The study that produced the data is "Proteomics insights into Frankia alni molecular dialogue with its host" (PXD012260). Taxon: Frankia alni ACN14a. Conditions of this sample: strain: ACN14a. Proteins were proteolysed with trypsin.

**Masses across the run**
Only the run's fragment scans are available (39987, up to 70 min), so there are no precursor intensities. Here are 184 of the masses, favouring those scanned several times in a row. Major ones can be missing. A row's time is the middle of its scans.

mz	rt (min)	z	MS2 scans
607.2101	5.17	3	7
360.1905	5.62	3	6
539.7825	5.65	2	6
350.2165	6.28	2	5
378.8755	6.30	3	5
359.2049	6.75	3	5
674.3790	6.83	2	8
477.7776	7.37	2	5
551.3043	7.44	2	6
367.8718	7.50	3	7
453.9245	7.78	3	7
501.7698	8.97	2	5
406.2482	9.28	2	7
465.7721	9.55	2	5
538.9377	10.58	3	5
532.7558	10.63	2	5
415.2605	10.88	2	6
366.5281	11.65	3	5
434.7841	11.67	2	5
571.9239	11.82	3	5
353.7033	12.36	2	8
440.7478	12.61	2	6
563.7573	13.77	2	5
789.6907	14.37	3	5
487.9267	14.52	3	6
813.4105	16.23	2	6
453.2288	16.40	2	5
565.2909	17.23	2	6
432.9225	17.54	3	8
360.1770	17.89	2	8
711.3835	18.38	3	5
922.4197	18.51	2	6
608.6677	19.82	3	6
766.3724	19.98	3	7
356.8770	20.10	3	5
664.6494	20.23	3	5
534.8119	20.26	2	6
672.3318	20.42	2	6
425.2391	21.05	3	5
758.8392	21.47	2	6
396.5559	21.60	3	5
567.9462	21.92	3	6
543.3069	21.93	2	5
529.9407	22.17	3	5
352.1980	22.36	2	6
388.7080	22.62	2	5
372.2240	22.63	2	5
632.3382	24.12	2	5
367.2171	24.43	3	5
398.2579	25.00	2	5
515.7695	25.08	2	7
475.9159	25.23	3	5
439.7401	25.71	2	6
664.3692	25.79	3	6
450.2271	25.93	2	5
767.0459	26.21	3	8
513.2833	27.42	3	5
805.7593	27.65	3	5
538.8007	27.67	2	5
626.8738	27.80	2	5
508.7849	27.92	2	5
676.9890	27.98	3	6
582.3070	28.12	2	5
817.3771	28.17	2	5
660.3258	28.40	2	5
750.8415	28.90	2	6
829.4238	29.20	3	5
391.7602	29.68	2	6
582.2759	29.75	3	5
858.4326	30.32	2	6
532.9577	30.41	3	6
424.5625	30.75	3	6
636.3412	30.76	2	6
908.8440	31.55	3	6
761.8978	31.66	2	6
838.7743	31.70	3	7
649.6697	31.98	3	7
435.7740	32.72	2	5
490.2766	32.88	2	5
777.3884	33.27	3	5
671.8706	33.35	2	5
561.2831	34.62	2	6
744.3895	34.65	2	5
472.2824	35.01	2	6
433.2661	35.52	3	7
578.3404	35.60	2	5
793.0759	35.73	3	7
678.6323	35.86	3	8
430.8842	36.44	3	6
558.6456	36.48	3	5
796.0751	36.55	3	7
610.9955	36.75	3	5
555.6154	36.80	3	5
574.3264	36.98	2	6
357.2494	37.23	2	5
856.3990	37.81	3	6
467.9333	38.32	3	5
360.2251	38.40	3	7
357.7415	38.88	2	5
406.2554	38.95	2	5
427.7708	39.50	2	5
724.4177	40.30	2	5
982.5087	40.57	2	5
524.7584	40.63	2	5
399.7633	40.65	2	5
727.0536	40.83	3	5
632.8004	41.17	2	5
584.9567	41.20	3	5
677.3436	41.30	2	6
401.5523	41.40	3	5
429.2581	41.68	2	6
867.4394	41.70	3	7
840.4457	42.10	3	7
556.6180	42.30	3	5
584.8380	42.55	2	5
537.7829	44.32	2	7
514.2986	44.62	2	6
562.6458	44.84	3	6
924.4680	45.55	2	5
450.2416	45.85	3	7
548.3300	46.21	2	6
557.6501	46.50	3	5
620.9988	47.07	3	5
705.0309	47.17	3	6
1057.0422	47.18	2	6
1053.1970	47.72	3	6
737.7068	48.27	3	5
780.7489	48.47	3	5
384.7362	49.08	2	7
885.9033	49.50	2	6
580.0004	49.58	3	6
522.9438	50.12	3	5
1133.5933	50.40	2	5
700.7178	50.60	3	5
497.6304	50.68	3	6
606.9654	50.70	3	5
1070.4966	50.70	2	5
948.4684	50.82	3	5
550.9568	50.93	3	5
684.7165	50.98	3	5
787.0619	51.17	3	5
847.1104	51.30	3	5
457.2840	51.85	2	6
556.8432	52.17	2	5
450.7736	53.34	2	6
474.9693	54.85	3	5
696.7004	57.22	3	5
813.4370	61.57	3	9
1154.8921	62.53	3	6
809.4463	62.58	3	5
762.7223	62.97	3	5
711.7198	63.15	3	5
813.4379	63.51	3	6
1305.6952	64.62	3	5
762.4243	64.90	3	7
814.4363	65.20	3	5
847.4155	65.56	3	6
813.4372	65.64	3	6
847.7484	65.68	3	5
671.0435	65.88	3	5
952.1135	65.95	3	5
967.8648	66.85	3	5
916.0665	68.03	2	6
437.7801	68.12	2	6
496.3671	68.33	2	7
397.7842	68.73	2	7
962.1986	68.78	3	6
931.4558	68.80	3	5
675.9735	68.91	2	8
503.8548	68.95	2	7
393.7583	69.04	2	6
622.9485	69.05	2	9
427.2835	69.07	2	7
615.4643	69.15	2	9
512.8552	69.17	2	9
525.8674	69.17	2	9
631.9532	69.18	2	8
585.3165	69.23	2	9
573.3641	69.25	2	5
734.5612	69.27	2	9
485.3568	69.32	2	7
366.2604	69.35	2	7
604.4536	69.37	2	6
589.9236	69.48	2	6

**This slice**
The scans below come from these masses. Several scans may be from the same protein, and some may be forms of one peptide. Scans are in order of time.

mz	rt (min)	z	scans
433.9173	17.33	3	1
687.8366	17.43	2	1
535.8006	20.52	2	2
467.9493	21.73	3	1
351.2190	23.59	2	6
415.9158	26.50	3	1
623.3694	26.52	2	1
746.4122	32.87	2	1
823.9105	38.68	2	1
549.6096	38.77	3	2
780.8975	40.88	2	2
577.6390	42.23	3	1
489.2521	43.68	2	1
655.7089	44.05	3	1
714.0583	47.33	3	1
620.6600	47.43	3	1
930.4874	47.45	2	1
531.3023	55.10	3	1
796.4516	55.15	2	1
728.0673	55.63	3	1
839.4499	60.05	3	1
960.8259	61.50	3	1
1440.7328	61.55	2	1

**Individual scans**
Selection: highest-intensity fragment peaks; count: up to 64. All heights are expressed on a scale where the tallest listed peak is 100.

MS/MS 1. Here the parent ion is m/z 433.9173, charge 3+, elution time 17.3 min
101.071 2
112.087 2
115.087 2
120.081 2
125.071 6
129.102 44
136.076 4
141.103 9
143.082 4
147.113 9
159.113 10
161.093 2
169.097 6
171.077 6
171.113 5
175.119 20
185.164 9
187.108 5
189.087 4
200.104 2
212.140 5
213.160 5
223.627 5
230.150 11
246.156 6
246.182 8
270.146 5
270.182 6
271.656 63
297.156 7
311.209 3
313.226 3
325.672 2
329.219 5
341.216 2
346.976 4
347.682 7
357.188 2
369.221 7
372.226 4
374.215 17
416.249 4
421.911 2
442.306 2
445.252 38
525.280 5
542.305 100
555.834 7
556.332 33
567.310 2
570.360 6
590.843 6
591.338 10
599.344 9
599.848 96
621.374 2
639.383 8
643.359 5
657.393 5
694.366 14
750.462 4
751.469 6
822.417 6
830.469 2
Ions assigned: 175.119 is y(1) +R, 246.156 is y(2) +A, 374.215 is y(3) +Q, 445.252 is y(4) +A, 542.305 is y(5) +P, 271.656 is y(5)²⁺, 643.359 is y(6) +T, 599.848 is y(12)²⁺, 230.150 is b(2) +TK, 329.219 is b(3) +V, 442.306 is b(4) +L, 570.360 is b(6) +GA, 657.393 is b(7) +S, 357.188 is y(3)-NH3, 525.280 is y(5)-NH3, 590.843 is y(12)-H2O²⁺, 591.338 is y(12)-NH3²⁺, 212.140 is b(2)-H2O, 311.209 is b(3)-H2O, 639.383 is b(7)-H2O, 141.103 is PA-CO internal, 161.093 is ST-CO internal, 169.097 is PA internal, 171.077 is ST-H2O internal, 171.113 is LG internal, 185.164 is VL-CO internal, 189.087 is ST internal, 200.104 is AQ internal, 213.160 is VL internal, 270.146 is TPA internal, 270.182 is VLG internal, 297.156 is PAQ internal, 341.216 is VLGA internal, 101.071 is Q immonium, 112.087 is R-NH3 immonium
Interpretation: TKVLGASTPAQAR (prob. 0.99)
Source protein: Signal recognition particle receptor FtsY (ftsY, Q0RDN9)

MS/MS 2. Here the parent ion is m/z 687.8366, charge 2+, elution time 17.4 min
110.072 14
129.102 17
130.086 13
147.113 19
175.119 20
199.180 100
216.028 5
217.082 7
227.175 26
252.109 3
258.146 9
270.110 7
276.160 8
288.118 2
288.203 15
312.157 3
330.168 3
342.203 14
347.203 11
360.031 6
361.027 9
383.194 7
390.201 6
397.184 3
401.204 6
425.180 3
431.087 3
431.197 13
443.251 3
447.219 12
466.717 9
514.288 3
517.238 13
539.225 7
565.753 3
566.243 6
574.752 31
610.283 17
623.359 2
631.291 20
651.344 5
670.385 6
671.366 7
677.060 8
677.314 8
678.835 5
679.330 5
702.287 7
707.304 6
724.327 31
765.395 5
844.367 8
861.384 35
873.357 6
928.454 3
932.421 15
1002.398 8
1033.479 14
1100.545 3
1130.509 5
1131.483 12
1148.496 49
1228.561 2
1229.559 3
Ions assigned: 147.113 is y(1) +K, 390.201 is y(3) +NE, 447.219 is y(4) +G, 610.283 is y(5) +Y, 724.327 is y(6) +N, 861.384 is y(7) +H, 431.197 is y(7)²⁺, 932.421 is y(8) +A, 466.717 is y(8)²⁺, 1033.479 is y(9) +T, 517.238 is y(9)²⁺, 1148.496 is y(10) +D, 574.752 is y(10)²⁺, 631.291 is y(11)²⁺ +I, 227.175 is b(2) +LI, 342.203 is b(3) +D, 443.251 is b(4) +T, 514.288 is b(5) +A, 651.344 is b(6) +H, 765.395 is b(7) +N, 383.194 is b(7)²⁺, 928.454 is b(8) +Y, 1228.561 is b(11) +GNE, 129.102 is y(1)-H2O, 130.086 is y(1)-NH3, 258.146 is y(2)-H2O, 707.304 is y(6)-NH3, 844.367 is y(7)-NH3, 565.753 is y(10)-H2O²⁺, 566.243 is y(10)-NH3²⁺, 199.180 is a(2), 678.835 is p-H2O²⁺, 679.330 is p-NH3²⁺, 217.082 is DT internal, 252.109 is HN internal, 270.110 is DTA-H2O internal, 288.118 is DTA internal, 312.157 is IDT-H2O internal, 330.168 is IDT internal, 401.204 is IDTA internal, 425.180 is DTAH internal, 110.072 is H immonium, 1229.559 is b(11) 13C
Interpretation: LIDTAHNYGNEK (prob. 0.99)
Source protein: 2,5-diketo-D-gluconate reductase A (dkgA, Q0RPK6)

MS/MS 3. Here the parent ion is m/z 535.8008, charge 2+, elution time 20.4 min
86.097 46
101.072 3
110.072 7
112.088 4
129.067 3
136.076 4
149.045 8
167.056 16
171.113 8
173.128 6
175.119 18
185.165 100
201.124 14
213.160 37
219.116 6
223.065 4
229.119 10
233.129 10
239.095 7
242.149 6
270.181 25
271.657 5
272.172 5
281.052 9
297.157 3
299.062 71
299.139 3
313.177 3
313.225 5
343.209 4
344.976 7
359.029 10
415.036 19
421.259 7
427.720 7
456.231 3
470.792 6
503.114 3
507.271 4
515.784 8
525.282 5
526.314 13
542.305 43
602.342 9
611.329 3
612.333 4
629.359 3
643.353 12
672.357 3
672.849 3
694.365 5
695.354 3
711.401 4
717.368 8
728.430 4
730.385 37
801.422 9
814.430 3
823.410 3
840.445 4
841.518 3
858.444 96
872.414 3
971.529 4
Compared with scan 1, the neutral mass is about 229.14 Da lighter. Shared peaks include scan 1's y(1), y(5), y(5)²⁺ and y(6). Shifted by that mass: scan 1's b(4) to 213.160 (b(2) here).
Ions assigned: 175.119 is y(1) +R, 542.305 is y(5), 271.657 is y(5)²⁺, 643.353 is y(6) +T, 730.385 is y(7) +S, 801.422 is y(8) +A, 858.444 is y(9) +G, 971.529 is y(10) +L, 213.160 is b(2) +VL, 270.181 is b(3) +G, 525.282 is y(5)-NH3, 313.177 is y(6)-H2O²⁺, 185.165 is a(2), 129.067 is GA internal, 171.113 is LG internal, 242.149 is LGA internal, 297.157 is PAQ internal, 86.097 is L/I immonium, 101.072 is Q immonium, 112.088 is R-NH3 immonium
Interpretation: VLGASTPAQAR (prob. 0.99)
Source protein: Signal recognition particle receptor FtsY (ftsY, Q0RDN9)

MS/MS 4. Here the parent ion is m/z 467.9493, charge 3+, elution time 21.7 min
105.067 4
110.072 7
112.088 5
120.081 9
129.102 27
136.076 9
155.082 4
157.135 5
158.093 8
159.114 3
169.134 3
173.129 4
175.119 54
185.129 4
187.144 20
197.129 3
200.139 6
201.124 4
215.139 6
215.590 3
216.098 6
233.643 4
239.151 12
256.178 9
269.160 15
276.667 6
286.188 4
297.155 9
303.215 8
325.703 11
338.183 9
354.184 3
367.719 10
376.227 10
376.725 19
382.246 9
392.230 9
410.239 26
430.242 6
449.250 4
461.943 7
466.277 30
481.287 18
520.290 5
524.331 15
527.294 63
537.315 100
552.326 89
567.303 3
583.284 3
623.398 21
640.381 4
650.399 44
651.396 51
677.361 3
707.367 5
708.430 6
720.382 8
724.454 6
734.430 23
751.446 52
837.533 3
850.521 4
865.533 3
Ions assigned: 175.119 is y(1) +R, 303.215 is y(2) +K, 466.277 is y(3) +Y, 233.643 is y(3)²⁺, 537.315 is y(4) +A, 269.160 is y(4)²⁺, 650.399 is y(5) +I, 325.703 is y(5)²⁺, 751.446 is y(6) +T, 376.227 is y(6)²⁺, 850.521 is y(7) +V, 256.178 is b(2) +VR, 481.287 is b(5) +PGA, 552.326 is b(6) +A, 276.667 is b(6)²⁺, 651.396 is b(7) +V, 376.725 is b(8)²⁺ +T, 865.533 is b(9) +I, 158.093 is y(1)-NH3, 286.188 is y(2)-NH3, 449.250 is y(3)-NH3, 520.290 is y(4)-NH3, 239.151 is b(2)-NH3, 120.081 is b(2)-NH3²⁺, 734.430 is b(8)-H2O, 367.719 is b(8)-H2O²⁺, 524.331 is a(6), 623.398 is a(7), 837.533 is a(9), 461.943 is p-H2O³⁺, 155.082 is PG internal, 157.135 is IA-CO internal, 173.129 is VT-CO internal, 185.129 is IA internal, 187.144 is TI-CO internal, 197.129 is TI-H2O internal, 201.124 is VT internal, 215.139 is TI internal, 297.155 is PGAA internal, 112.088 is R-NH3 immonium, 136.076 is Y immonium
Interpretation: VRPGAAVTIAYKR (prob. 0.99)
Source protein: endopeptidase La (FRAAL6029, Q0RD21)

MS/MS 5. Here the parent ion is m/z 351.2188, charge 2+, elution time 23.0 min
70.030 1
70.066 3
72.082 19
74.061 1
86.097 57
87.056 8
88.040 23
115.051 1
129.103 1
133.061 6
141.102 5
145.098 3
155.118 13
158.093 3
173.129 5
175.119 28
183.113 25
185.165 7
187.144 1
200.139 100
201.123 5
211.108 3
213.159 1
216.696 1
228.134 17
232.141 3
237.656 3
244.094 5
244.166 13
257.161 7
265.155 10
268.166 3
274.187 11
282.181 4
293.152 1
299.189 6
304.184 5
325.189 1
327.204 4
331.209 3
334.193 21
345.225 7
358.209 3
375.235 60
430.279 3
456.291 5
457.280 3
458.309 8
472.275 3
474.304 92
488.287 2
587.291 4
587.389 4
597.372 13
Ions assigned: 175.119 is y(1) +R, 274.187 is y(2) +V, 375.235 is y(3) +T, 474.304 is y(4) +V, 237.656 is y(4)²⁺, 228.134 is b(3) +VGA, 327.204 is b(4) +V, 158.093 is y(1)-NH3, 257.161 is y(2)-NH3, 358.209 is y(3)-NH3, 456.291 is y(4)-H2O, 457.280 is y(4)-NH3, 129.103 is a(2), 200.139 is a(3), 173.129 is VT-CO internal, 183.113 is VT-H2O internal, 201.123 is VT internal, 72.082 is V immonium, 74.061 is T immonium
Interpretation: VGAVTVR (prob. 0.95)
Source protein: Signal recognition particle receptor FtsY (ftsY, Q0RDN9)

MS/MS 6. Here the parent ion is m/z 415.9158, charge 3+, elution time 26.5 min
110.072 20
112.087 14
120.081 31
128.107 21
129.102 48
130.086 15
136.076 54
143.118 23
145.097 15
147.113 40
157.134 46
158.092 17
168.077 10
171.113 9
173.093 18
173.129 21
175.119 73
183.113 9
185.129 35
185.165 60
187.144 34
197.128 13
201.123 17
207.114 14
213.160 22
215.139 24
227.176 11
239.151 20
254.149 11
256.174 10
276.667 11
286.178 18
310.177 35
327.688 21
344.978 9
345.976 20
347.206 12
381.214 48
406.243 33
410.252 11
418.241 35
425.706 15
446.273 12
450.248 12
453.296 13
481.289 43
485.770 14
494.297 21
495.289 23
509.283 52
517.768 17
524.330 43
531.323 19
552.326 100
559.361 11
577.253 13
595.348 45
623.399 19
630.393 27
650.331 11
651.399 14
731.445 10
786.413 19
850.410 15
Compared with scan 4, the neutral mass is about 156.10 Da lighter. The peaks in common include scan 4's b(2), b(5), b(6), b(6)²⁺ and b(7). Moved by the same mass: that scan's y(2) to 147.113 (y(1) here), y(3) to 310.177 (y(2) here), y(4) to 381.214 (y(3) here), y(5) to 494.297 (y(4) here), y(6) to 595.348 (y(5) here).
Ions assigned: 147.113 is y(1) +K, 310.177 is y(2) +Y, 381.214 is y(3) +A, 494.297 is y(4) +I, 595.348 is y(5) +T, 256.174 is b(2) +VR, 410.252 is b(4) +PG, 481.289 is b(5) +A, 552.326 is b(6) +A, 276.667 is b(6)²⁺, 651.399 is b(7) +V, 129.102 is y(1)-H2O, 130.086 is y(1)-NH3, 239.151 is b(2)-NH3, 120.081 is b(2)-NH3²⁺, 453.296 is a(5), 524.330 is a(6), 623.399 is a(7), 286.178 is TIA internal, 112.087 is R-NH3 immonium, 136.076 is Y immonium
Interpretation: VRPGAAVTIAYK (prob. 0.99)
Source protein: endopeptidase La (FRAAL6029, Q0RD21)

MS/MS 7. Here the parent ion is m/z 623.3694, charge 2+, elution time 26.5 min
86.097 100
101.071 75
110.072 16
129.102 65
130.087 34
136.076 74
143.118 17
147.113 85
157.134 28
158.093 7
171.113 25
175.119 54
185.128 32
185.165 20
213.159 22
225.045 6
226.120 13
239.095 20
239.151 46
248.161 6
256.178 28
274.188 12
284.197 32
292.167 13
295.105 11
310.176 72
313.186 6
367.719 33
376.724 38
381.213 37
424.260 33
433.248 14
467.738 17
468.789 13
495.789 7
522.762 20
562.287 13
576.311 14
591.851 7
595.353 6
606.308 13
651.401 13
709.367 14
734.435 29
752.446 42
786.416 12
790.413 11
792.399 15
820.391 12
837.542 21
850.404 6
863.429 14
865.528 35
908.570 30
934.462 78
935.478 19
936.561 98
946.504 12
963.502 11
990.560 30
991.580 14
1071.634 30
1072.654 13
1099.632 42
Same neutral mass as scan 6, at another charge and at about the same time. Shared peaks include that scan's b(2), b(7), y(1), y(2), y(3) and y(5).
Ions assigned: 147.113 is y(1) +K, 310.176 is y(2) +Y, 381.213 is y(3) +A, 595.353 is y(5) +TI, 990.560 is y(10), 495.789 is y(10)²⁺, 256.178 is b(2) +VR, 651.401 is b(7), 752.446 is b(8) +T, 376.724 is b(8)²⁺, 865.528 is b(9) +I, 936.561 is b(10) +A, 468.789 is b(10)²⁺, 1099.632 is b(11) +Y, 129.102 is y(1)-H2O, 130.087 is y(1)-NH3, 292.167 is y(2)-H2O, 239.151 is b(2)-NH3, 734.435 is b(8)-H2O, 367.719 is b(8)-H2O²⁺, 424.260 is b(9)-H2O²⁺, 908.570 is a(10), 1071.634 is a(11), 143.118 is AV-CO internal, 157.134 is IA-CO internal, 171.113 is AV internal, 185.128 is IA internal, 226.120 is PGA internal, 86.097 is L/I immonium, 136.076 is Y immonium
Interpretation: VRPGAAVTIAYK (prob. 0.99)
Source protein: endopeptidase La (FRAAL6029, Q0RD21)

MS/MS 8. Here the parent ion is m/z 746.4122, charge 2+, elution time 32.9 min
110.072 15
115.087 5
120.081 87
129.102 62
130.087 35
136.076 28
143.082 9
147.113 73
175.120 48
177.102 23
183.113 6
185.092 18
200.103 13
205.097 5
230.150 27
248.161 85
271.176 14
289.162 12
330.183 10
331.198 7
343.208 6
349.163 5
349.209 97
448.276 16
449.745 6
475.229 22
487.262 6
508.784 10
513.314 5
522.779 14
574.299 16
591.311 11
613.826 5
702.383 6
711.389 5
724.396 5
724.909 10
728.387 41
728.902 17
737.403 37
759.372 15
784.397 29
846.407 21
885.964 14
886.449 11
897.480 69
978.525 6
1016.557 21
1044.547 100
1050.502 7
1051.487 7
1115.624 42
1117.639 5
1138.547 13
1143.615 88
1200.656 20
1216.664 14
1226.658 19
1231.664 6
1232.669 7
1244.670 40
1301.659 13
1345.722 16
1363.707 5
Ions assigned: 147.113 is y(1) +K, 248.161 is y(2) +T, 349.209 is y(3) +T, 448.276 is y(4) +V, 143.082 is b(2) +AA, 200.103 is b(3) +G, 784.397 is b(8), 897.480 is b(9) +L, 1044.547 is b(10) +F, 522.779 is b(10)²⁺, 1143.615 is b(11) +V, 1244.670 is b(12) +T, 1345.722 is b(13) +T, 129.102 is y(1)-H2O, 130.087 is y(1)-NH3, 230.150 is y(2)-H2O, 331.198 is y(3)-H2O, 702.383 is y(13)-NH3²⁺, 1226.658 is b(12)-H2O, 613.826 is b(12)-H2O²⁺, 115.087 is a(2), 1016.557 is a(10), 1115.624 is a(11), 1216.664 is a(12), 737.403 is p-H2O²⁺, 120.081 is F immonium
Interpretation: AAGVAREELFVTTK (prob. 0.99)
Source protein: 2,5-diketo-D-gluconate reductase A (dkgA, Q0RPK6)
Likely also present: GFDNLHDHYSGFSGQVGENR, charge 3, m/z 746.00; its peaks: 175.120 is y(1), 205.097 is b(2), 289.162 is y(2), 475.229 is y(4), 574.299 is y(5), 759.372 is y(7), 846.407 is y(8), 1050.502 is y(10)

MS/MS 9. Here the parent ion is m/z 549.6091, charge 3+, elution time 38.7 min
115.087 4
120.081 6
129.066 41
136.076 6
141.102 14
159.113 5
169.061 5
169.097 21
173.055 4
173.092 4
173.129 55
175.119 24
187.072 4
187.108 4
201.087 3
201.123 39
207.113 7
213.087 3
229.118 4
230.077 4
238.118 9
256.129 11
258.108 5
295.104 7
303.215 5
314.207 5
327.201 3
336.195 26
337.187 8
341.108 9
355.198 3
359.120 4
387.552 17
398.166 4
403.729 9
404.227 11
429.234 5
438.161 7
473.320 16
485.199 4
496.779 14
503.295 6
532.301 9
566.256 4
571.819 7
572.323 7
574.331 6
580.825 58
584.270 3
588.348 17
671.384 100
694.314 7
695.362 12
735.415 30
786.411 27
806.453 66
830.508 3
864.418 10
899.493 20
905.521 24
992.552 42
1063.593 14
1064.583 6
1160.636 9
Ions assigned: 175.119 is y(1) +R, 303.215 is y(2) +K, 473.320 is y(4) +AV, 588.348 is y(5) +D, 735.415 is y(6) +F, 806.453 is y(7) +A, 403.729 is y(7)²⁺, 905.521 is y(8) +V, 992.552 is y(9) +S, 496.779 is y(9)²⁺, 1063.593 is y(10) +A, 532.301 is y(10)²⁺, 1160.636 is y(11) +P, 580.825 is y(11)²⁺, 695.362 is y(14)²⁺ +GGD, 129.066 is b(2) +GA, 258.108 is b(3) +E, 571.819 is y(11)-H2O²⁺, 141.102 is PA-CO internal, 159.113 is SV-CO internal, 169.061 is EG-H2O internal, 169.097 is PA internal, 173.055 is GD internal, 173.092 is AE-CO internal, 187.072 is EG internal, 187.108 is SV internal, 201.087 is AE internal, 213.087 is DP internal, 230.077 is GGD internal, 238.118 is PAS-H2O internal, 256.129 is PAS internal, 355.198 is PASV internal, 359.120 is EGGD internal, 120.081 is F immonium, 572.323 is y(11)-H2O²⁺ 13C
Interpretation: GAEGGDPASVAFDAVKR (prob. 0.99)
Source protein: Signal recognition particle receptor FtsY (ftsY, Q0RDN9)

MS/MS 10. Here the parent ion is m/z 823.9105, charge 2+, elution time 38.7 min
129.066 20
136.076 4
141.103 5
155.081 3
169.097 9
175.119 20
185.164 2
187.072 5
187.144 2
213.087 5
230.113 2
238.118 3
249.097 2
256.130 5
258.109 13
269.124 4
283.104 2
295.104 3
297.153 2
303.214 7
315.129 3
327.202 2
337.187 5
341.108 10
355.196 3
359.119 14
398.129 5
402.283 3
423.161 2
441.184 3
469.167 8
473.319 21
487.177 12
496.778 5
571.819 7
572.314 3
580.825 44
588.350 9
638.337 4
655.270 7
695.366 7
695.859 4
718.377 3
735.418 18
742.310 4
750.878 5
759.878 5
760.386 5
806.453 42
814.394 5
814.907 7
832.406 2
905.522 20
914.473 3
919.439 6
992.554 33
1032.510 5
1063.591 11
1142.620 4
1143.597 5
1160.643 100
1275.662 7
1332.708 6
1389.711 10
Same neutral mass as scan 9, in a different charge state and at about the same time. Recurring here: that scan's y(7), y(8), y(9), y(9)²⁺, y(10), y(11), y(11)²⁺ and y(14)²⁺.
Ions assigned: 175.119 is y(1) +R, 303.214 is y(2) +K, 402.283 is y(3) +V, 473.319 is y(4) +A, 588.350 is y(5) +D, 735.418 is y(6) +F, 806.453 is y(7) +A, 905.522 is y(8) +V, 992.554 is y(9) +S, 496.778 is y(9)²⁺, 1063.591 is y(10) +A, 1160.643 is y(11) +P, 580.825 is y(11)²⁺, 1275.662 is y(12) +D, 638.337 is y(12)²⁺, 1332.708 is y(13) +G, 1389.711 is y(14) +G, 695.366 is y(14)²⁺, 759.878 is y(15)²⁺ +E, 129.066 is b(2) +GA, 258.109 is b(3) +E, 315.129 is b(4) +G, 487.177 is b(6) +GD, 655.270 is b(8) +PA, 742.310 is b(9) +S, 1142.620 is y(11)-H2O, 571.819 is y(11)-H2O²⁺, 572.314 is y(11)-NH3²⁺, 750.878 is y(15)-H2O²⁺, 469.167 is b(6)-H2O, 230.113 is a(3), 814.907 is p-H2O²⁺, 141.103 is PA-CO internal, 169.097 is PA internal, 187.072 is EG internal, 213.087 is DP internal, 238.118 is PAS-H2O internal, 256.130 is PAS internal, 355.196 is PASV internal, 359.119 is EGGD internal, 760.386 is y(15)²⁺ 13C
Interpretation: GAEGGDPASVAFDAVKR (prob. 0.99)
Source protein: Signal recognition particle receptor FtsY (ftsY, Q0RDN9)

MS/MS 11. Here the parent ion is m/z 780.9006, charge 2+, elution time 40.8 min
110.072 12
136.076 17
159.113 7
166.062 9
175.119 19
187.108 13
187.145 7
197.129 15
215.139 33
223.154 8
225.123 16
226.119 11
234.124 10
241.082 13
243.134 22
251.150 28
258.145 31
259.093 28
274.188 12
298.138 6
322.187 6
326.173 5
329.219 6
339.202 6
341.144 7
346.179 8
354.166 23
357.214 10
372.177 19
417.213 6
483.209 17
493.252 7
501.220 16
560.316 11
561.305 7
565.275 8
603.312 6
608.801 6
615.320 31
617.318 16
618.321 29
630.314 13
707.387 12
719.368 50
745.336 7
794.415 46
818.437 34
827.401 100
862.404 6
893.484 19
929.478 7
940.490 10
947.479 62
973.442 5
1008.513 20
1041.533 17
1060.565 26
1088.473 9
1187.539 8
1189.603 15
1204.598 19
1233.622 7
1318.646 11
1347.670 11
Ions assigned: 175.119 is y(1) +R, 615.320 is y(7), 827.401 is y(9) +PD, 940.490 is y(10) +I, 1041.533 is y(11) +T, 1204.598 is y(12) +Y, 187.108 is b(2) +SV, 258.145 is b(3) +A, 357.214 is b(4) +V, 339.202 is b(4)-H2O, 603.312 is b(6)-H2O, 159.113 is a(2), 329.219 is a(4), 326.173 is IPD internal, 136.076 is Y immonium
Interpretation: SVAVYTIPDGSPAAGR (prob. 0.90)
Source protein: endopeptidase La (FRAAL6029, Q0RD21)
Likely also present: ELEEIEVTGGTEVR, charge 2, m/z 780.89; its peaks: 243.134 is b(2), 274.188 is y(2), 372.177 is b(3), 501.220 is b(4), 618.321 is y(6), 719.368 is y(7), 818.437 is y(8), 947.479 is y(9), 1060.565 is y(10), 1189.603 is y(11), 1318.646 is y(12)

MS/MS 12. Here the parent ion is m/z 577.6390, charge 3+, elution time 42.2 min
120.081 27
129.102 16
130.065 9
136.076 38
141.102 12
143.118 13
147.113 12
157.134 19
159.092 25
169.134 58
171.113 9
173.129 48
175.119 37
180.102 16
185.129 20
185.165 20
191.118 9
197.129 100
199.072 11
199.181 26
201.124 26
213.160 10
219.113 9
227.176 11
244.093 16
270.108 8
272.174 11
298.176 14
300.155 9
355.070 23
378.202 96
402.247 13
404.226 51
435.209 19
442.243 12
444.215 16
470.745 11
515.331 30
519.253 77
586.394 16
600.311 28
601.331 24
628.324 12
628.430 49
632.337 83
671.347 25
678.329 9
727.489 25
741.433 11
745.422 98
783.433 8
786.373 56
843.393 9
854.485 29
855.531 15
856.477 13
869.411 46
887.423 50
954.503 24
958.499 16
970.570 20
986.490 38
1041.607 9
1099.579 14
Ions assigned: 175.119 is y(1) +R, 404.226 is y(4) +TAG, 519.253 is y(5) +D, 632.337 is y(6) +I, 745.422 is y(7) +L, 442.243 is b(4), 600.311 is b(6) +SA, 671.347 is b(7) +A, 786.373 is b(8) +D, 887.423 is b(9) +T, 444.215 is b(9)²⁺, 986.490 is b(10) +V, 1099.579 is b(11) +L, 869.411 is b(9)-H2O, 435.209 is b(9)-H2O²⁺, 958.499 is a(10)
Interpretation: RGIDSAADTVLIDTAGR (prob. 0.99)
Source protein: Signal recognition particle receptor FtsY (ftsY, Q0RDN9)

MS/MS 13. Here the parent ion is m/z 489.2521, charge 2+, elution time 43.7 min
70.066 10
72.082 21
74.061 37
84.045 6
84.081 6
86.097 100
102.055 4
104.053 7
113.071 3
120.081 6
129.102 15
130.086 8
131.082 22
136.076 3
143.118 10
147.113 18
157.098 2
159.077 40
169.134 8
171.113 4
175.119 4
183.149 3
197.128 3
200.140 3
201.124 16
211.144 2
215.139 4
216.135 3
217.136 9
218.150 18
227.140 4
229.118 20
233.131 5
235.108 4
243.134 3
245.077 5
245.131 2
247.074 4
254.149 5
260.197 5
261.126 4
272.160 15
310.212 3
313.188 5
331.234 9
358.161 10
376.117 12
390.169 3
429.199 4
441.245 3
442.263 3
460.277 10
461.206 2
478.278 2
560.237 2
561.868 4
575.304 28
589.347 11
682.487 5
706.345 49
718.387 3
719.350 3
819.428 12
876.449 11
Ions assigned: 147.113 is y(1) +K, 218.150 is y(2) +A, 331.234 is y(3) +L, 460.277 is y(4) +E, 575.304 is y(5) +D, 706.345 is y(6) +M, 819.428 is y(7) +L, 876.449 is y(8) +G, 159.077 is b(2) +TG, 272.160 is b(3) +L, 129.102 is y(1)-H2O, 130.086 is y(1)-NH3, 200.140 is y(2)-H2O, 201.124 is y(2)-NH3, 442.263 is y(4)-H2O, 254.149 is b(3)-H2O, 74.061 is a(1), 131.082 is a(2), 143.118 is GL-CO internal, 171.113 is GL internal, 215.139 is EL-CO internal, 217.136 is LM-CO internal, 243.134 is EL internal, 245.077 is DE internal, 245.131 is LM internal, 247.074 is MD internal, 358.161 is DEL internal, 376.117 is MDE internal, 429.199 is DELA internal, 84.045 is E-H2O immonium, 84.081 is K-NH3 immonium, 86.097 is L/I immonium, 102.055 is E immonium, 104.053 is M immonium
Interpretation: TGLMDELAK (prob. 0.99)
Source protein: Signal recognition particle receptor FtsY (ftsY, Q0RDN9)

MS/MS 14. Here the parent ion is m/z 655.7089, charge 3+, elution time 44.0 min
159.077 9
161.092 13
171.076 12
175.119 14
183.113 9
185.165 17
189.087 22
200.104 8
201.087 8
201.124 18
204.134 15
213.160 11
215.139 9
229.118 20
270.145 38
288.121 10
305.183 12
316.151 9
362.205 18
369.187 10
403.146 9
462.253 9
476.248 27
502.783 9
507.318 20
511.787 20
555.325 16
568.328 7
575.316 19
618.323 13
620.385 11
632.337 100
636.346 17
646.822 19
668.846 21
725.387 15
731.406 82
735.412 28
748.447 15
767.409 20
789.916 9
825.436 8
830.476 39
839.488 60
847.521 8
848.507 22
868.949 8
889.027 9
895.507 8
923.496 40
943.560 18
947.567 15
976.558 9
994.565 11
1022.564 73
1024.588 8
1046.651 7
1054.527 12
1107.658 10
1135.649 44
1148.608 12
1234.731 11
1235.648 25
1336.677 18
Ions assigned: 204.134 is y(2) +GK, 305.183 is y(3) +T, 362.205 is y(4) +G, 476.248 is y(5) +N, 575.316 is y(6) +V, 632.337 is y(7) +G, 731.406 is y(8) +V, 830.476 is y(9) +V, 943.560 is y(10) +L, 839.488 is y(17)²⁺, 889.027 is y(18)²⁺ +V, 189.087 is b(2) +TS, 923.496 is b(9), 462.253 is b(9)²⁺, 1022.564 is b(10) +V, 511.787 is b(10)²⁺, 1135.649 is b(11) +L, 568.328 is b(11)²⁺, 171.076 is b(2)-H2O, 270.145 is b(3)-H2O, 502.783 is b(10)-H2O²⁺, 161.092 is a(2), 895.507 is a(9), 994.565 is a(10), 1107.658 is a(11), 159.077 is GT internal, 185.165 is VL-CO internal, 213.160 is VL internal, 369.187 is PDR internal, 636.346 is PDRPAV internal
Interpretation: TSVPDRPAVVLVVGVNGTGK (prob. 0.99)
Source protein: Signal recognition particle receptor FtsY (ftsY, Q0RDN9)

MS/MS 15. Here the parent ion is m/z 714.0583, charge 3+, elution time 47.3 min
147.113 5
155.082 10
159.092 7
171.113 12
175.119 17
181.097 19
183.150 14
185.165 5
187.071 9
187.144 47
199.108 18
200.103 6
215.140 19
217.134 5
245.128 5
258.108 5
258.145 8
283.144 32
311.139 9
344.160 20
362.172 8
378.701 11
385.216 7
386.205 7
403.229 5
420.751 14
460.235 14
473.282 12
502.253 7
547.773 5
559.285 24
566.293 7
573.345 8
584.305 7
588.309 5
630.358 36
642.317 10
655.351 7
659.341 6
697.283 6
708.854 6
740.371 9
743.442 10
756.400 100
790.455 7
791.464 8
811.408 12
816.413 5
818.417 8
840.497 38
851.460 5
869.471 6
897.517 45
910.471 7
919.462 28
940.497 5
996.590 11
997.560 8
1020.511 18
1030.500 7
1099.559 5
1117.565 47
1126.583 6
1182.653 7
Ions assigned: 147.113 is y(1) +K, 403.229 is y(3) +QQ, 630.358 is y(6) +GGI, 743.442 is y(7) +I, 840.497 is y(8) +P, 420.751 is y(8)²⁺, 897.517 is y(9) +G, 996.590 is y(10) +V, 1182.653 is y(12) +GE, 215.140 is b(2) +TI, 258.145 is y(2)-NH3, 386.205 is y(3)-NH3, 584.305 is b(7)-H2O, 869.471 is b(10)-H2O, 1126.583 is b(13)-H2O, 187.144 is a(2), 200.103 is AAG internal, 258.108 is AGE internal
Interpretation: TIAGTGTITAAGEVGPIGGIQQK (prob. 0.90)
Source protein: endopeptidase La (FRAAL6029, Q0RD21)

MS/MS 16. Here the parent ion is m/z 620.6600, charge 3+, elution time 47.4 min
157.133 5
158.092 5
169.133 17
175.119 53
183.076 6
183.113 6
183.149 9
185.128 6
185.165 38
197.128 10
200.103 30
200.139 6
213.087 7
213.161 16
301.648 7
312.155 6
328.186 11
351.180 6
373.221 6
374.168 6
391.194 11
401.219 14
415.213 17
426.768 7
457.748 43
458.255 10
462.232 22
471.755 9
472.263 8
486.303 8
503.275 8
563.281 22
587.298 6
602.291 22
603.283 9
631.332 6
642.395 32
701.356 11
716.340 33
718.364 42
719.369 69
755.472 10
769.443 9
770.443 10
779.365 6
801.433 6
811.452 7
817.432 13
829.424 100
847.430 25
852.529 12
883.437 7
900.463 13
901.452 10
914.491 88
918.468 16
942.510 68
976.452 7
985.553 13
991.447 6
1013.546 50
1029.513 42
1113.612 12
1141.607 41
Ions assigned: 175.119 is y(1) +R, 391.194 is y(3) +TD, 462.232 is y(4) +A, 563.281 is y(5) +T, 719.369 is y(7) +VG, 847.430 is y(8) +Q, 918.468 is y(9) +A, 587.298 is b(5), 716.340 is b(6) +E, 829.424 is b(7) +L, 415.213 is b(7)²⁺, 942.510 is b(8) +L, 471.755 is b(8)²⁺, 1013.546 is b(9) +A, 1141.607 is b(10) +Q, 158.092 is y(1)-NH3, 374.168 is y(3)-NH3, 602.291 is y(6)-H2O, 301.648 is y(6)-H2O²⁺, 701.356 is y(7)-H2O, 351.180 is y(7)-H2O²⁺, 900.463 is y(9)-H2O, 801.433 is a(7), 985.553 is a(9), 1113.612 is a(10), 157.133 is LA-CO internal, 185.128 is LA internal, 200.103 is AQ internal
Interpretation: AMLRDELLAQVGTATDR (prob. 0.99)
Source protein: Signal recognition particle receptor FtsY (ftsY, Q0RDN9)
Likely also present: LEGHADGVETPLGVLPTR, charge 3, m/z 621.00; its peaks: 373.221 is y(3), 486.303 is y(4), 642.395 is y(6), 779.365 is b(8), 852.529 is y(8)

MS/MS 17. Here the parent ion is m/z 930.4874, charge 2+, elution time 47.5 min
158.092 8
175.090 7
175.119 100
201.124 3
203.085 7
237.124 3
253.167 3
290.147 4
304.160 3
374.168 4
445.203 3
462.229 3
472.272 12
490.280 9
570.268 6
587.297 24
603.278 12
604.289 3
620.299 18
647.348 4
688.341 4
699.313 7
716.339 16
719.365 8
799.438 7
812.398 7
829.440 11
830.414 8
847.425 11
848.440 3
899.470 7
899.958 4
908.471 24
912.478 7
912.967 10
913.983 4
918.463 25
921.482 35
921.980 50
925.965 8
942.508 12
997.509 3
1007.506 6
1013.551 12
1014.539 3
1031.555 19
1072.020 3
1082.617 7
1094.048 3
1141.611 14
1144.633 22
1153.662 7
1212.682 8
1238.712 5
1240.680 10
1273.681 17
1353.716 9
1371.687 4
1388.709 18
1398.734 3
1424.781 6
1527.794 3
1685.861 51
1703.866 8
The same neutral mass as scan 16, at another charge and at about the same time. Shared peaks include that scan's b(8), b(9), b(10), y(1), y(4), y(7), y(8) and y(9).
Ions assigned: 175.119 is y(1) +R, 290.147 is y(2) +D, 462.229 is y(4) +AT, 620.299 is y(6) +GT, 719.365 is y(7) +V, 847.425 is y(8) +Q, 918.463 is y(9) +A, 1031.555 is y(10) +L, 1144.633 is y(11) +L, 1273.681 is y(12) +E, 1388.709 is y(13) +D, 203.085 is b(2) +AM, 472.272 is b(4) +LR, 587.297 is b(5) +D, 716.339 is b(6) +E, 829.440 is b(7) +L, 942.508 is b(8) +L, 1013.551 is b(9) +A, 1141.611 is b(10) +Q, 1240.680 is b(11) +V, 1398.734 is b(13) +GT, 1685.861 is b(16) +ATD, 158.092 is y(1)-NH3, 374.168 is y(3)-NH3, 445.203 is y(4)-NH3, 603.278 is y(6)-NH3, 830.414 is y(8)-NH3, 1014.539 is y(10)-NH3, 1371.687 is y(13)-NH3, 1527.794 is y(14)-NH3, 570.268 is b(5)-NH3, 699.313 is b(6)-NH3, 812.398 is b(7)-NH3, 175.090 is a(2), 688.341 is a(6), 1212.682 is a(11), 921.482 is p-H2O²⁺, 921.980 is p-NH3²⁺
Interpretation: AMLRDELLAQVGTATDR (prob. 0.99)
Source protein: Signal recognition particle receptor FtsY (ftsY, Q0RDN9)

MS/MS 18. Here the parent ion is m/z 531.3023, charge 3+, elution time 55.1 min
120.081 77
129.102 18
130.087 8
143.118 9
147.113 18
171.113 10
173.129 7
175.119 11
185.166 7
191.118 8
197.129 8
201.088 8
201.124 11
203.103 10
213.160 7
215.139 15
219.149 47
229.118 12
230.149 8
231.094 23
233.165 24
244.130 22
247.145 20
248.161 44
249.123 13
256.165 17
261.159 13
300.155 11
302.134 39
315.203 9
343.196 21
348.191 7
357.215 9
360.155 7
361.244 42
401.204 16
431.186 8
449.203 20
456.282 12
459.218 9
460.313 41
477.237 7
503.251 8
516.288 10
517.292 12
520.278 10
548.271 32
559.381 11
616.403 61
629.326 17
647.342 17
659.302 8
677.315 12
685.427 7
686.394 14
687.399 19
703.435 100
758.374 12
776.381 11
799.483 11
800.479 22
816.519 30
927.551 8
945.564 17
Ions assigned: 147.113 is y(1) +K, 248.161 is y(2) +T, 361.244 is y(3) +L, 460.313 is y(4) +V, 559.381 is y(5) +V, 616.403 is y(6) +G, 703.435 is y(7) +S, 816.519 is y(8) +L, 945.564 is y(9) +E, 247.145 is b(2) +VF, 348.191 is b(3) +T, 477.237 is b(4) +E, 548.271 is b(5) +A, 647.342 is b(6) +V, 776.381 is b(7) +E, 129.102 is y(1)-H2O, 130.087 is y(1)-NH3, 230.149 is y(2)-H2O, 685.427 is y(7)-H2O, 927.551 is y(9)-H2O, 459.218 is b(4)-H2O, 629.326 is b(6)-H2O, 758.374 is b(7)-H2O, 219.149 is a(2), 520.278 is a(5), 143.118 is AV-CO internal, 171.113 is AV internal, 173.129 is LS-CO internal, 185.166 is VL-CO internal, 197.129 is LT-H2O internal, 201.088 is EA internal, 201.124 is LS internal, 213.160 is VL internal, 215.139 is LT internal, 229.118 is VE internal, 244.130 is SGV internal, 249.123 is FT internal, 256.165 is GVV internal, 300.155 is EAV internal, 302.134 is TEA internal, 343.196 is SGVV internal, 357.215 is LSGV internal, 401.204 is TEAV internal, 449.203 is FTEA internal, 120.081 is F immonium
Interpretation: VFTEAVELSGVVLTK (prob. 0.99)
Source protein: Signal recognition particle receptor FtsY (ftsY, Q0RDN9)

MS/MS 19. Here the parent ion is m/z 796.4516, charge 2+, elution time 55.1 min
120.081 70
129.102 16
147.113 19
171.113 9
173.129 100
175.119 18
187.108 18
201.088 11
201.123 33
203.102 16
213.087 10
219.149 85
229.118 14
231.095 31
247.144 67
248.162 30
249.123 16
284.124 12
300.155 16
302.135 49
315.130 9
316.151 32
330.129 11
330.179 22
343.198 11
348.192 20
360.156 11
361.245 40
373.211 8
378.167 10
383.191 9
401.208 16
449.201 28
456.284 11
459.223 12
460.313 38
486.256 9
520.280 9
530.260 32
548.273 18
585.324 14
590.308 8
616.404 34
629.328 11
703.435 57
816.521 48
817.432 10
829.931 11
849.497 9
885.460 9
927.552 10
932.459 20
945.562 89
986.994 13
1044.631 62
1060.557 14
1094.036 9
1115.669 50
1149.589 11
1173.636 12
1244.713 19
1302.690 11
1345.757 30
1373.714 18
The same neutral mass as scan 18, in a different charge state and at about the same time. Shared peaks include that scan's y(1), y(2), y(3), y(4), y(6), y(7), y(8) and y(9).
Ions assigned: 147.113 is y(1) +K, 248.162 is y(2) +T, 361.245 is y(3) +L, 460.313 is y(4) +V, 616.404 is y(6) +GV, 703.435 is y(7) +S, 816.521 is y(8) +L, 945.562 is y(9) +E, 1044.631 is y(10) +V, 1115.669 is y(11) +A, 1244.713 is y(12) +E, 1345.757 is y(13) +T, 247.144 is b(2) +VF, 348.192 is b(3) +T, 548.273 is b(5) +EA, 129.102 is y(1)-H2O, 927.552 is y(9)-H2O, 330.179 is b(3)-H2O, 459.223 is b(4)-H2O, 530.260 is b(5)-H2O, 629.328 is b(6)-H2O, 219.149 is a(2), 520.280 is a(5), 171.113 is AV internal, 201.088 is EA internal, 229.118 is VE internal, 249.123 is FT internal, 284.124 is TEA-H2O internal, 300.155 is EAV internal, 302.135 is TEA internal, 343.198 is SGVV internal, 360.156 is FTE-H2O internal, 378.167 is FTE internal, 449.201 is FTEA internal, 120.081 is F immonium
Interpretation: VFTEAVELSGVVLTK (prob. 0.99)
Source protein: Signal recognition particle receptor FtsY (ftsY, Q0RDN9)
Likely also present: SIDVDAQGEVAELKDNINAMVR, charge 3, m/z 796.40; its peaks: 175.119 is y(1), 201.123 is b(2), 316.151 is b(3), 590.308 is y(5), 817.432 is y(7), 932.459 is y(8), 1060.557 is y(9), 1173.636 is y(10), 1302.690 is y(11), 1373.714 is y(12)

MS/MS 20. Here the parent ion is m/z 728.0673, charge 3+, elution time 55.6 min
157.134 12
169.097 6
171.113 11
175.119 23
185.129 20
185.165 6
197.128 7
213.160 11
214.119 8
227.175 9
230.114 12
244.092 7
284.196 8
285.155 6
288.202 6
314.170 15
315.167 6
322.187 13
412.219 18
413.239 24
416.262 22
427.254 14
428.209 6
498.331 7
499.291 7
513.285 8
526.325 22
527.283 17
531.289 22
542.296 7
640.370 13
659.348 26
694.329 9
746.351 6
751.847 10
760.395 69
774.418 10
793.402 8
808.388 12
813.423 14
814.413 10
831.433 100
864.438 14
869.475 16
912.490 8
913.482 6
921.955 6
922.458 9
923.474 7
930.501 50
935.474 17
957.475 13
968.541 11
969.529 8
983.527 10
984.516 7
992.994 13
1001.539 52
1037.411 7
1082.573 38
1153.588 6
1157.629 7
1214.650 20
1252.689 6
Ions assigned: 175.119 is y(1) +R, 288.202 is y(2) +L, 416.262 is y(3) +Q, 531.289 is y(4) +D, 659.348 is y(5) +Q, 760.395 is y(6) +T, 831.433 is y(7) +A, 930.501 is y(8) +V, 1001.539 is y(9) +A, 1157.629 is y(11) +GV, 1214.650 is y(12) +G, 185.129 is b(2) +LA, 527.283 is b(6), 640.370 is b(7) +I, 869.475 is b(9) +TQ, 968.541 is b(10) +V, 1252.689 is b(14), 813.423 is y(7)-H2O, 814.413 is y(7)-NH3, 912.490 is y(8)-H2O, 913.482 is y(8)-NH3, 983.527 is y(9)-H2O, 984.516 is y(9)-NH3, 542.296 is y(10)-NH3²⁺, 157.134 is a(2), 499.291 is a(6), 171.113 is VA internal, 185.165 is VI-CO internal, 213.160 is VI internal, 214.119 is VGG internal, 230.114 is TQ internal, 244.092 is QD internal, 285.155 is QVG internal
Interpretation: LAAGDVITQVGGVAVATQDQLR (prob. 0.99)
Source protein: endopeptidase La (FRAAL6029, Q0RD21)

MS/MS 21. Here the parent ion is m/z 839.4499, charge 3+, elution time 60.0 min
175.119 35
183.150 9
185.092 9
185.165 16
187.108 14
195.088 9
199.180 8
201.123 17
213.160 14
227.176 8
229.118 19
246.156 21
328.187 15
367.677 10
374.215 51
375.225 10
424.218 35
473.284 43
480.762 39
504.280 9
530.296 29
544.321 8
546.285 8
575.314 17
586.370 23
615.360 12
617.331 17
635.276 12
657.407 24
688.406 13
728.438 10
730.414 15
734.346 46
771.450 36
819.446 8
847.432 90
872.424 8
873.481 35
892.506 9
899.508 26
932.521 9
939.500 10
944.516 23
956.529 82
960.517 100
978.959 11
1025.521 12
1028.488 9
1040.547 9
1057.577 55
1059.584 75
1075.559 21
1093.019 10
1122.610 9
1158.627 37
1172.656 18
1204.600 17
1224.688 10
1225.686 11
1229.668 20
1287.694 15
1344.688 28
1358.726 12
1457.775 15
Ions assigned: 175.119 is y(1) +R, 246.156 is y(2) +A, 374.215 is y(3) +Q, 473.284 is y(4) +V, 586.370 is y(5) +L, 657.407 is y(6) +A, 771.450 is y(7) +N, 899.508 is y(8) +Q, 956.529 is y(9) +G, 1057.577 is y(10) +T, 1158.627 is y(11) +T, 1229.668 is y(12) +A, 1344.688 is y(13) +D, 1457.775 is y(14) +L, 195.088 is b(2) +HG, 635.276 is b(6), 734.346 is b(7) +V, 367.677 is b(7)²⁺, 847.432 is b(8) +L, 424.218 is b(8)²⁺, 960.517 is b(9) +L, 480.762 is b(9)²⁺, 1059.584 is b(10) +V, 530.296 is b(10)²⁺, 1172.656 is b(11) +L, 1287.694 is b(12) +D, 1358.726 is b(13) +A, 939.500 is y(9)-NH3, 1040.547 is y(10)-NH3, 932.521 is a(9), 185.165 is VL-CO internal, 199.180 is LL-CO internal, 201.123 is EV-CO internal, 213.160 is VL internal, 227.176 is LL internal, 229.118 is EV internal, 328.187 is VLD internal
Interpretation: HGPVDEVLLVLDATTGQNALVQAR (prob. 0.99)
Source protein: Signal recognition particle receptor FtsY (ftsY, Q0RDN9)

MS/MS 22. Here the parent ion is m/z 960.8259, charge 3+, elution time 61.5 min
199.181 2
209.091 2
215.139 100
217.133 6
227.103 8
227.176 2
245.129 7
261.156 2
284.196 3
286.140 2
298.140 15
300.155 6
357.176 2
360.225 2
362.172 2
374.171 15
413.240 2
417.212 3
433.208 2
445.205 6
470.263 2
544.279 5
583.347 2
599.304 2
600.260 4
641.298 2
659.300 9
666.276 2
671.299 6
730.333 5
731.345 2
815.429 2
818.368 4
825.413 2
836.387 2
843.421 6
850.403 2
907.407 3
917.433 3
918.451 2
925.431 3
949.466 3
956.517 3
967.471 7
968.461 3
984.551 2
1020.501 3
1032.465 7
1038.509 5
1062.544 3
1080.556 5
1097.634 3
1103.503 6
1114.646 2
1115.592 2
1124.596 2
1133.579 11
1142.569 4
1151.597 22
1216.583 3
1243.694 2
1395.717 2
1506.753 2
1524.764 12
Ions assigned: 215.139 is y(2) +PV, 227.176 is b(2) +LI, 284.196 is b(3) +G, 583.347 is b(6) +LGE, 967.471 is b(10), 1080.556 is b(11) +L, 1151.597 is b(12) +A, 1395.717 is b(14) +PF, 1524.764 is b(15) +E, 949.466 is b(10)-H2O, 1062.544 is b(11)-H2O, 1133.579 is b(12)-H2O, 1506.753 is b(15)-H2O, 199.181 is a(2), 209.091 is EP-H2O internal, 217.133 is PF-CO internal, 227.103 is EP internal, 245.129 is PF internal, 286.140 is VDA internal, 298.140 is PEA internal, 300.155 is LGE internal, 357.176 is GLGE internal, 362.172 is FVD internal, 374.171 is PFE internal, 413.240 is DALL internal, 433.208 is AFVD internal, 544.279 is PEAFV internal, 659.300 is PEAFVD internal
Interpretation: LIGLGEGPDDLAPFEPEAFVDALLGEPV (prob. 0.90)
Source protein: Signal recognition particle receptor FtsY (ftsY, Q0RDN9)

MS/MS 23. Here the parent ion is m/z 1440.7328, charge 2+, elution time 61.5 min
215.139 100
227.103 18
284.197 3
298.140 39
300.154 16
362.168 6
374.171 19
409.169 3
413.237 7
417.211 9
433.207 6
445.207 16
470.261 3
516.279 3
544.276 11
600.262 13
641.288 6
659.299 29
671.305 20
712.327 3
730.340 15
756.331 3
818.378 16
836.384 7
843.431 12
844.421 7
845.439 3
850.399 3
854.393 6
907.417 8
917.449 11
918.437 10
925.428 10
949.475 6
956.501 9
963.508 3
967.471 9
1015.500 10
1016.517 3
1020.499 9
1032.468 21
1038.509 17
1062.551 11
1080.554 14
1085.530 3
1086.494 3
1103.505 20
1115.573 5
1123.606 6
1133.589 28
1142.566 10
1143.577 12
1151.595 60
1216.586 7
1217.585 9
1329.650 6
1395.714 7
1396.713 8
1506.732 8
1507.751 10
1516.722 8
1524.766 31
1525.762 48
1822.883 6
Same neutral mass as scan 22, at another charge and at about the same time. The peaks in common include scan 22's b(3), b(10), b(11), b(12), b(14), b(15) and y(2).
Ions assigned: 215.139 is y(2) +PV, 284.197 is b(3) +LIG, 967.471 is b(10), 1080.554 is b(11) +L, 1151.595 is b(12) +A, 1395.714 is b(14) +PF, 1524.766 is b(15) +E, 1062.551 is b(11)-H2O, 1133.589 is b(12)-H2O, 1123.606 is a(12), 298.140 is PEA internal, 300.154 is LGE internal, 362.168 is FVD internal, 374.171 is PFE internal, 413.237 is DALL internal, 433.207 is AFVD internal, 445.207 is APFE internal, 544.276 is PEAFV internal, 600.262 is PFEPE internal, 659.299 is PEAFVD internal, 671.305 is PFEPEA internal, 1396.713 is b(14) 13C, 1525.762 is b(15) 13C
Interpretation: LIGLGEGPDDLAPFEPEAFVDALLGEPV (prob. 0.90)
Source protein: Signal recognition particle receptor FtsY (ftsY, Q0RDN9)

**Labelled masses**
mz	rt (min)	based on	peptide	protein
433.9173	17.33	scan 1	TKVLGASTPAQAR	ftsY
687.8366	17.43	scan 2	LIDTAHNYGNEK	dkgA
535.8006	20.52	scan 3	VLGASTPAQAR	ftsY
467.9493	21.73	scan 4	VRPGAAVTIAYKR	endopeptidase La (Q0RD21)
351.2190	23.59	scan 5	VGAVTVR	ftsY
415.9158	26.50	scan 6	VRPGAAVTIAYK	endopeptidase La (Q0RD21)
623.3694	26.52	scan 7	VRPGAAVTIAYK	endopeptidase La (Q0RD21)
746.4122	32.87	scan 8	AAGVAREELFVTTK	dkgA
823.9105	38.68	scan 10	GAEGGDPASVAFDAVKR	ftsY
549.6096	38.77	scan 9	GAEGGDPASVAFDAVKR	ftsY
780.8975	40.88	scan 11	SVAVYTIPDGSPAAGR	endopeptidase La (Q0RD21)
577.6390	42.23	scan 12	RGIDSAADTVLIDTAGR	ftsY
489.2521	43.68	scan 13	TGLMDELAK	ftsY
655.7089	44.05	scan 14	TSVPDRPAVVLVVGVNGTGK	ftsY
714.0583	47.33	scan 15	TIAGTGTITAAGEVGPIGGIQQK	endopeptidase La (Q0RD21)
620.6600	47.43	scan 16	AMLRDELLAQVGTATDR	ftsY
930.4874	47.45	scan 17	AMLRDELLAQVGTATDR	ftsY
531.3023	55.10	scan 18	VFTEAVELSGVVLTK	ftsY
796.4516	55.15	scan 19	VFTEAVELSGVVLTK	ftsY
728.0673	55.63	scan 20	LAAGDVITQVGGVAVATQDQLR	endopeptidase La (Q0RD21)
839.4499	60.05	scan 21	HGPVDEVLLVLDATTGQNALVQAR	ftsY
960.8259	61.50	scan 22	LIGLGEGPDDLAPFEPEAFVDALLGEPV	ftsY
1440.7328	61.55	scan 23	LIGLGEGPDDLAPFEPEAFVDALLGEPV	ftsY

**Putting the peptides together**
- Scans 1, 3, 5, 9, 10, 12, 13, 14, 16, 17, 18, 19, 21, 22 and 23: 11 peptides of Signal recognition particle receptor FtsY (ftsY, Q0RDN9). These scans cover residues 181-210, 214-233, 274-313, 318-326, 334-372 and 395-422 of its 422 residues.
- Scans 2 and 8: 2 peptides of 2,5-diketo-D-gluconate reductase A (dkgA, Q0RPK6). These scans cover residues 46-57 and 65-78 of its 281 residues.
- Scans 4, 6, 7, 11, 15 and 20: 5 peptides of endopeptidase La (FRAAL6029, Q0RD21). These scans cover residues 138-175, 181-193 and 264-286 of its 346 residues.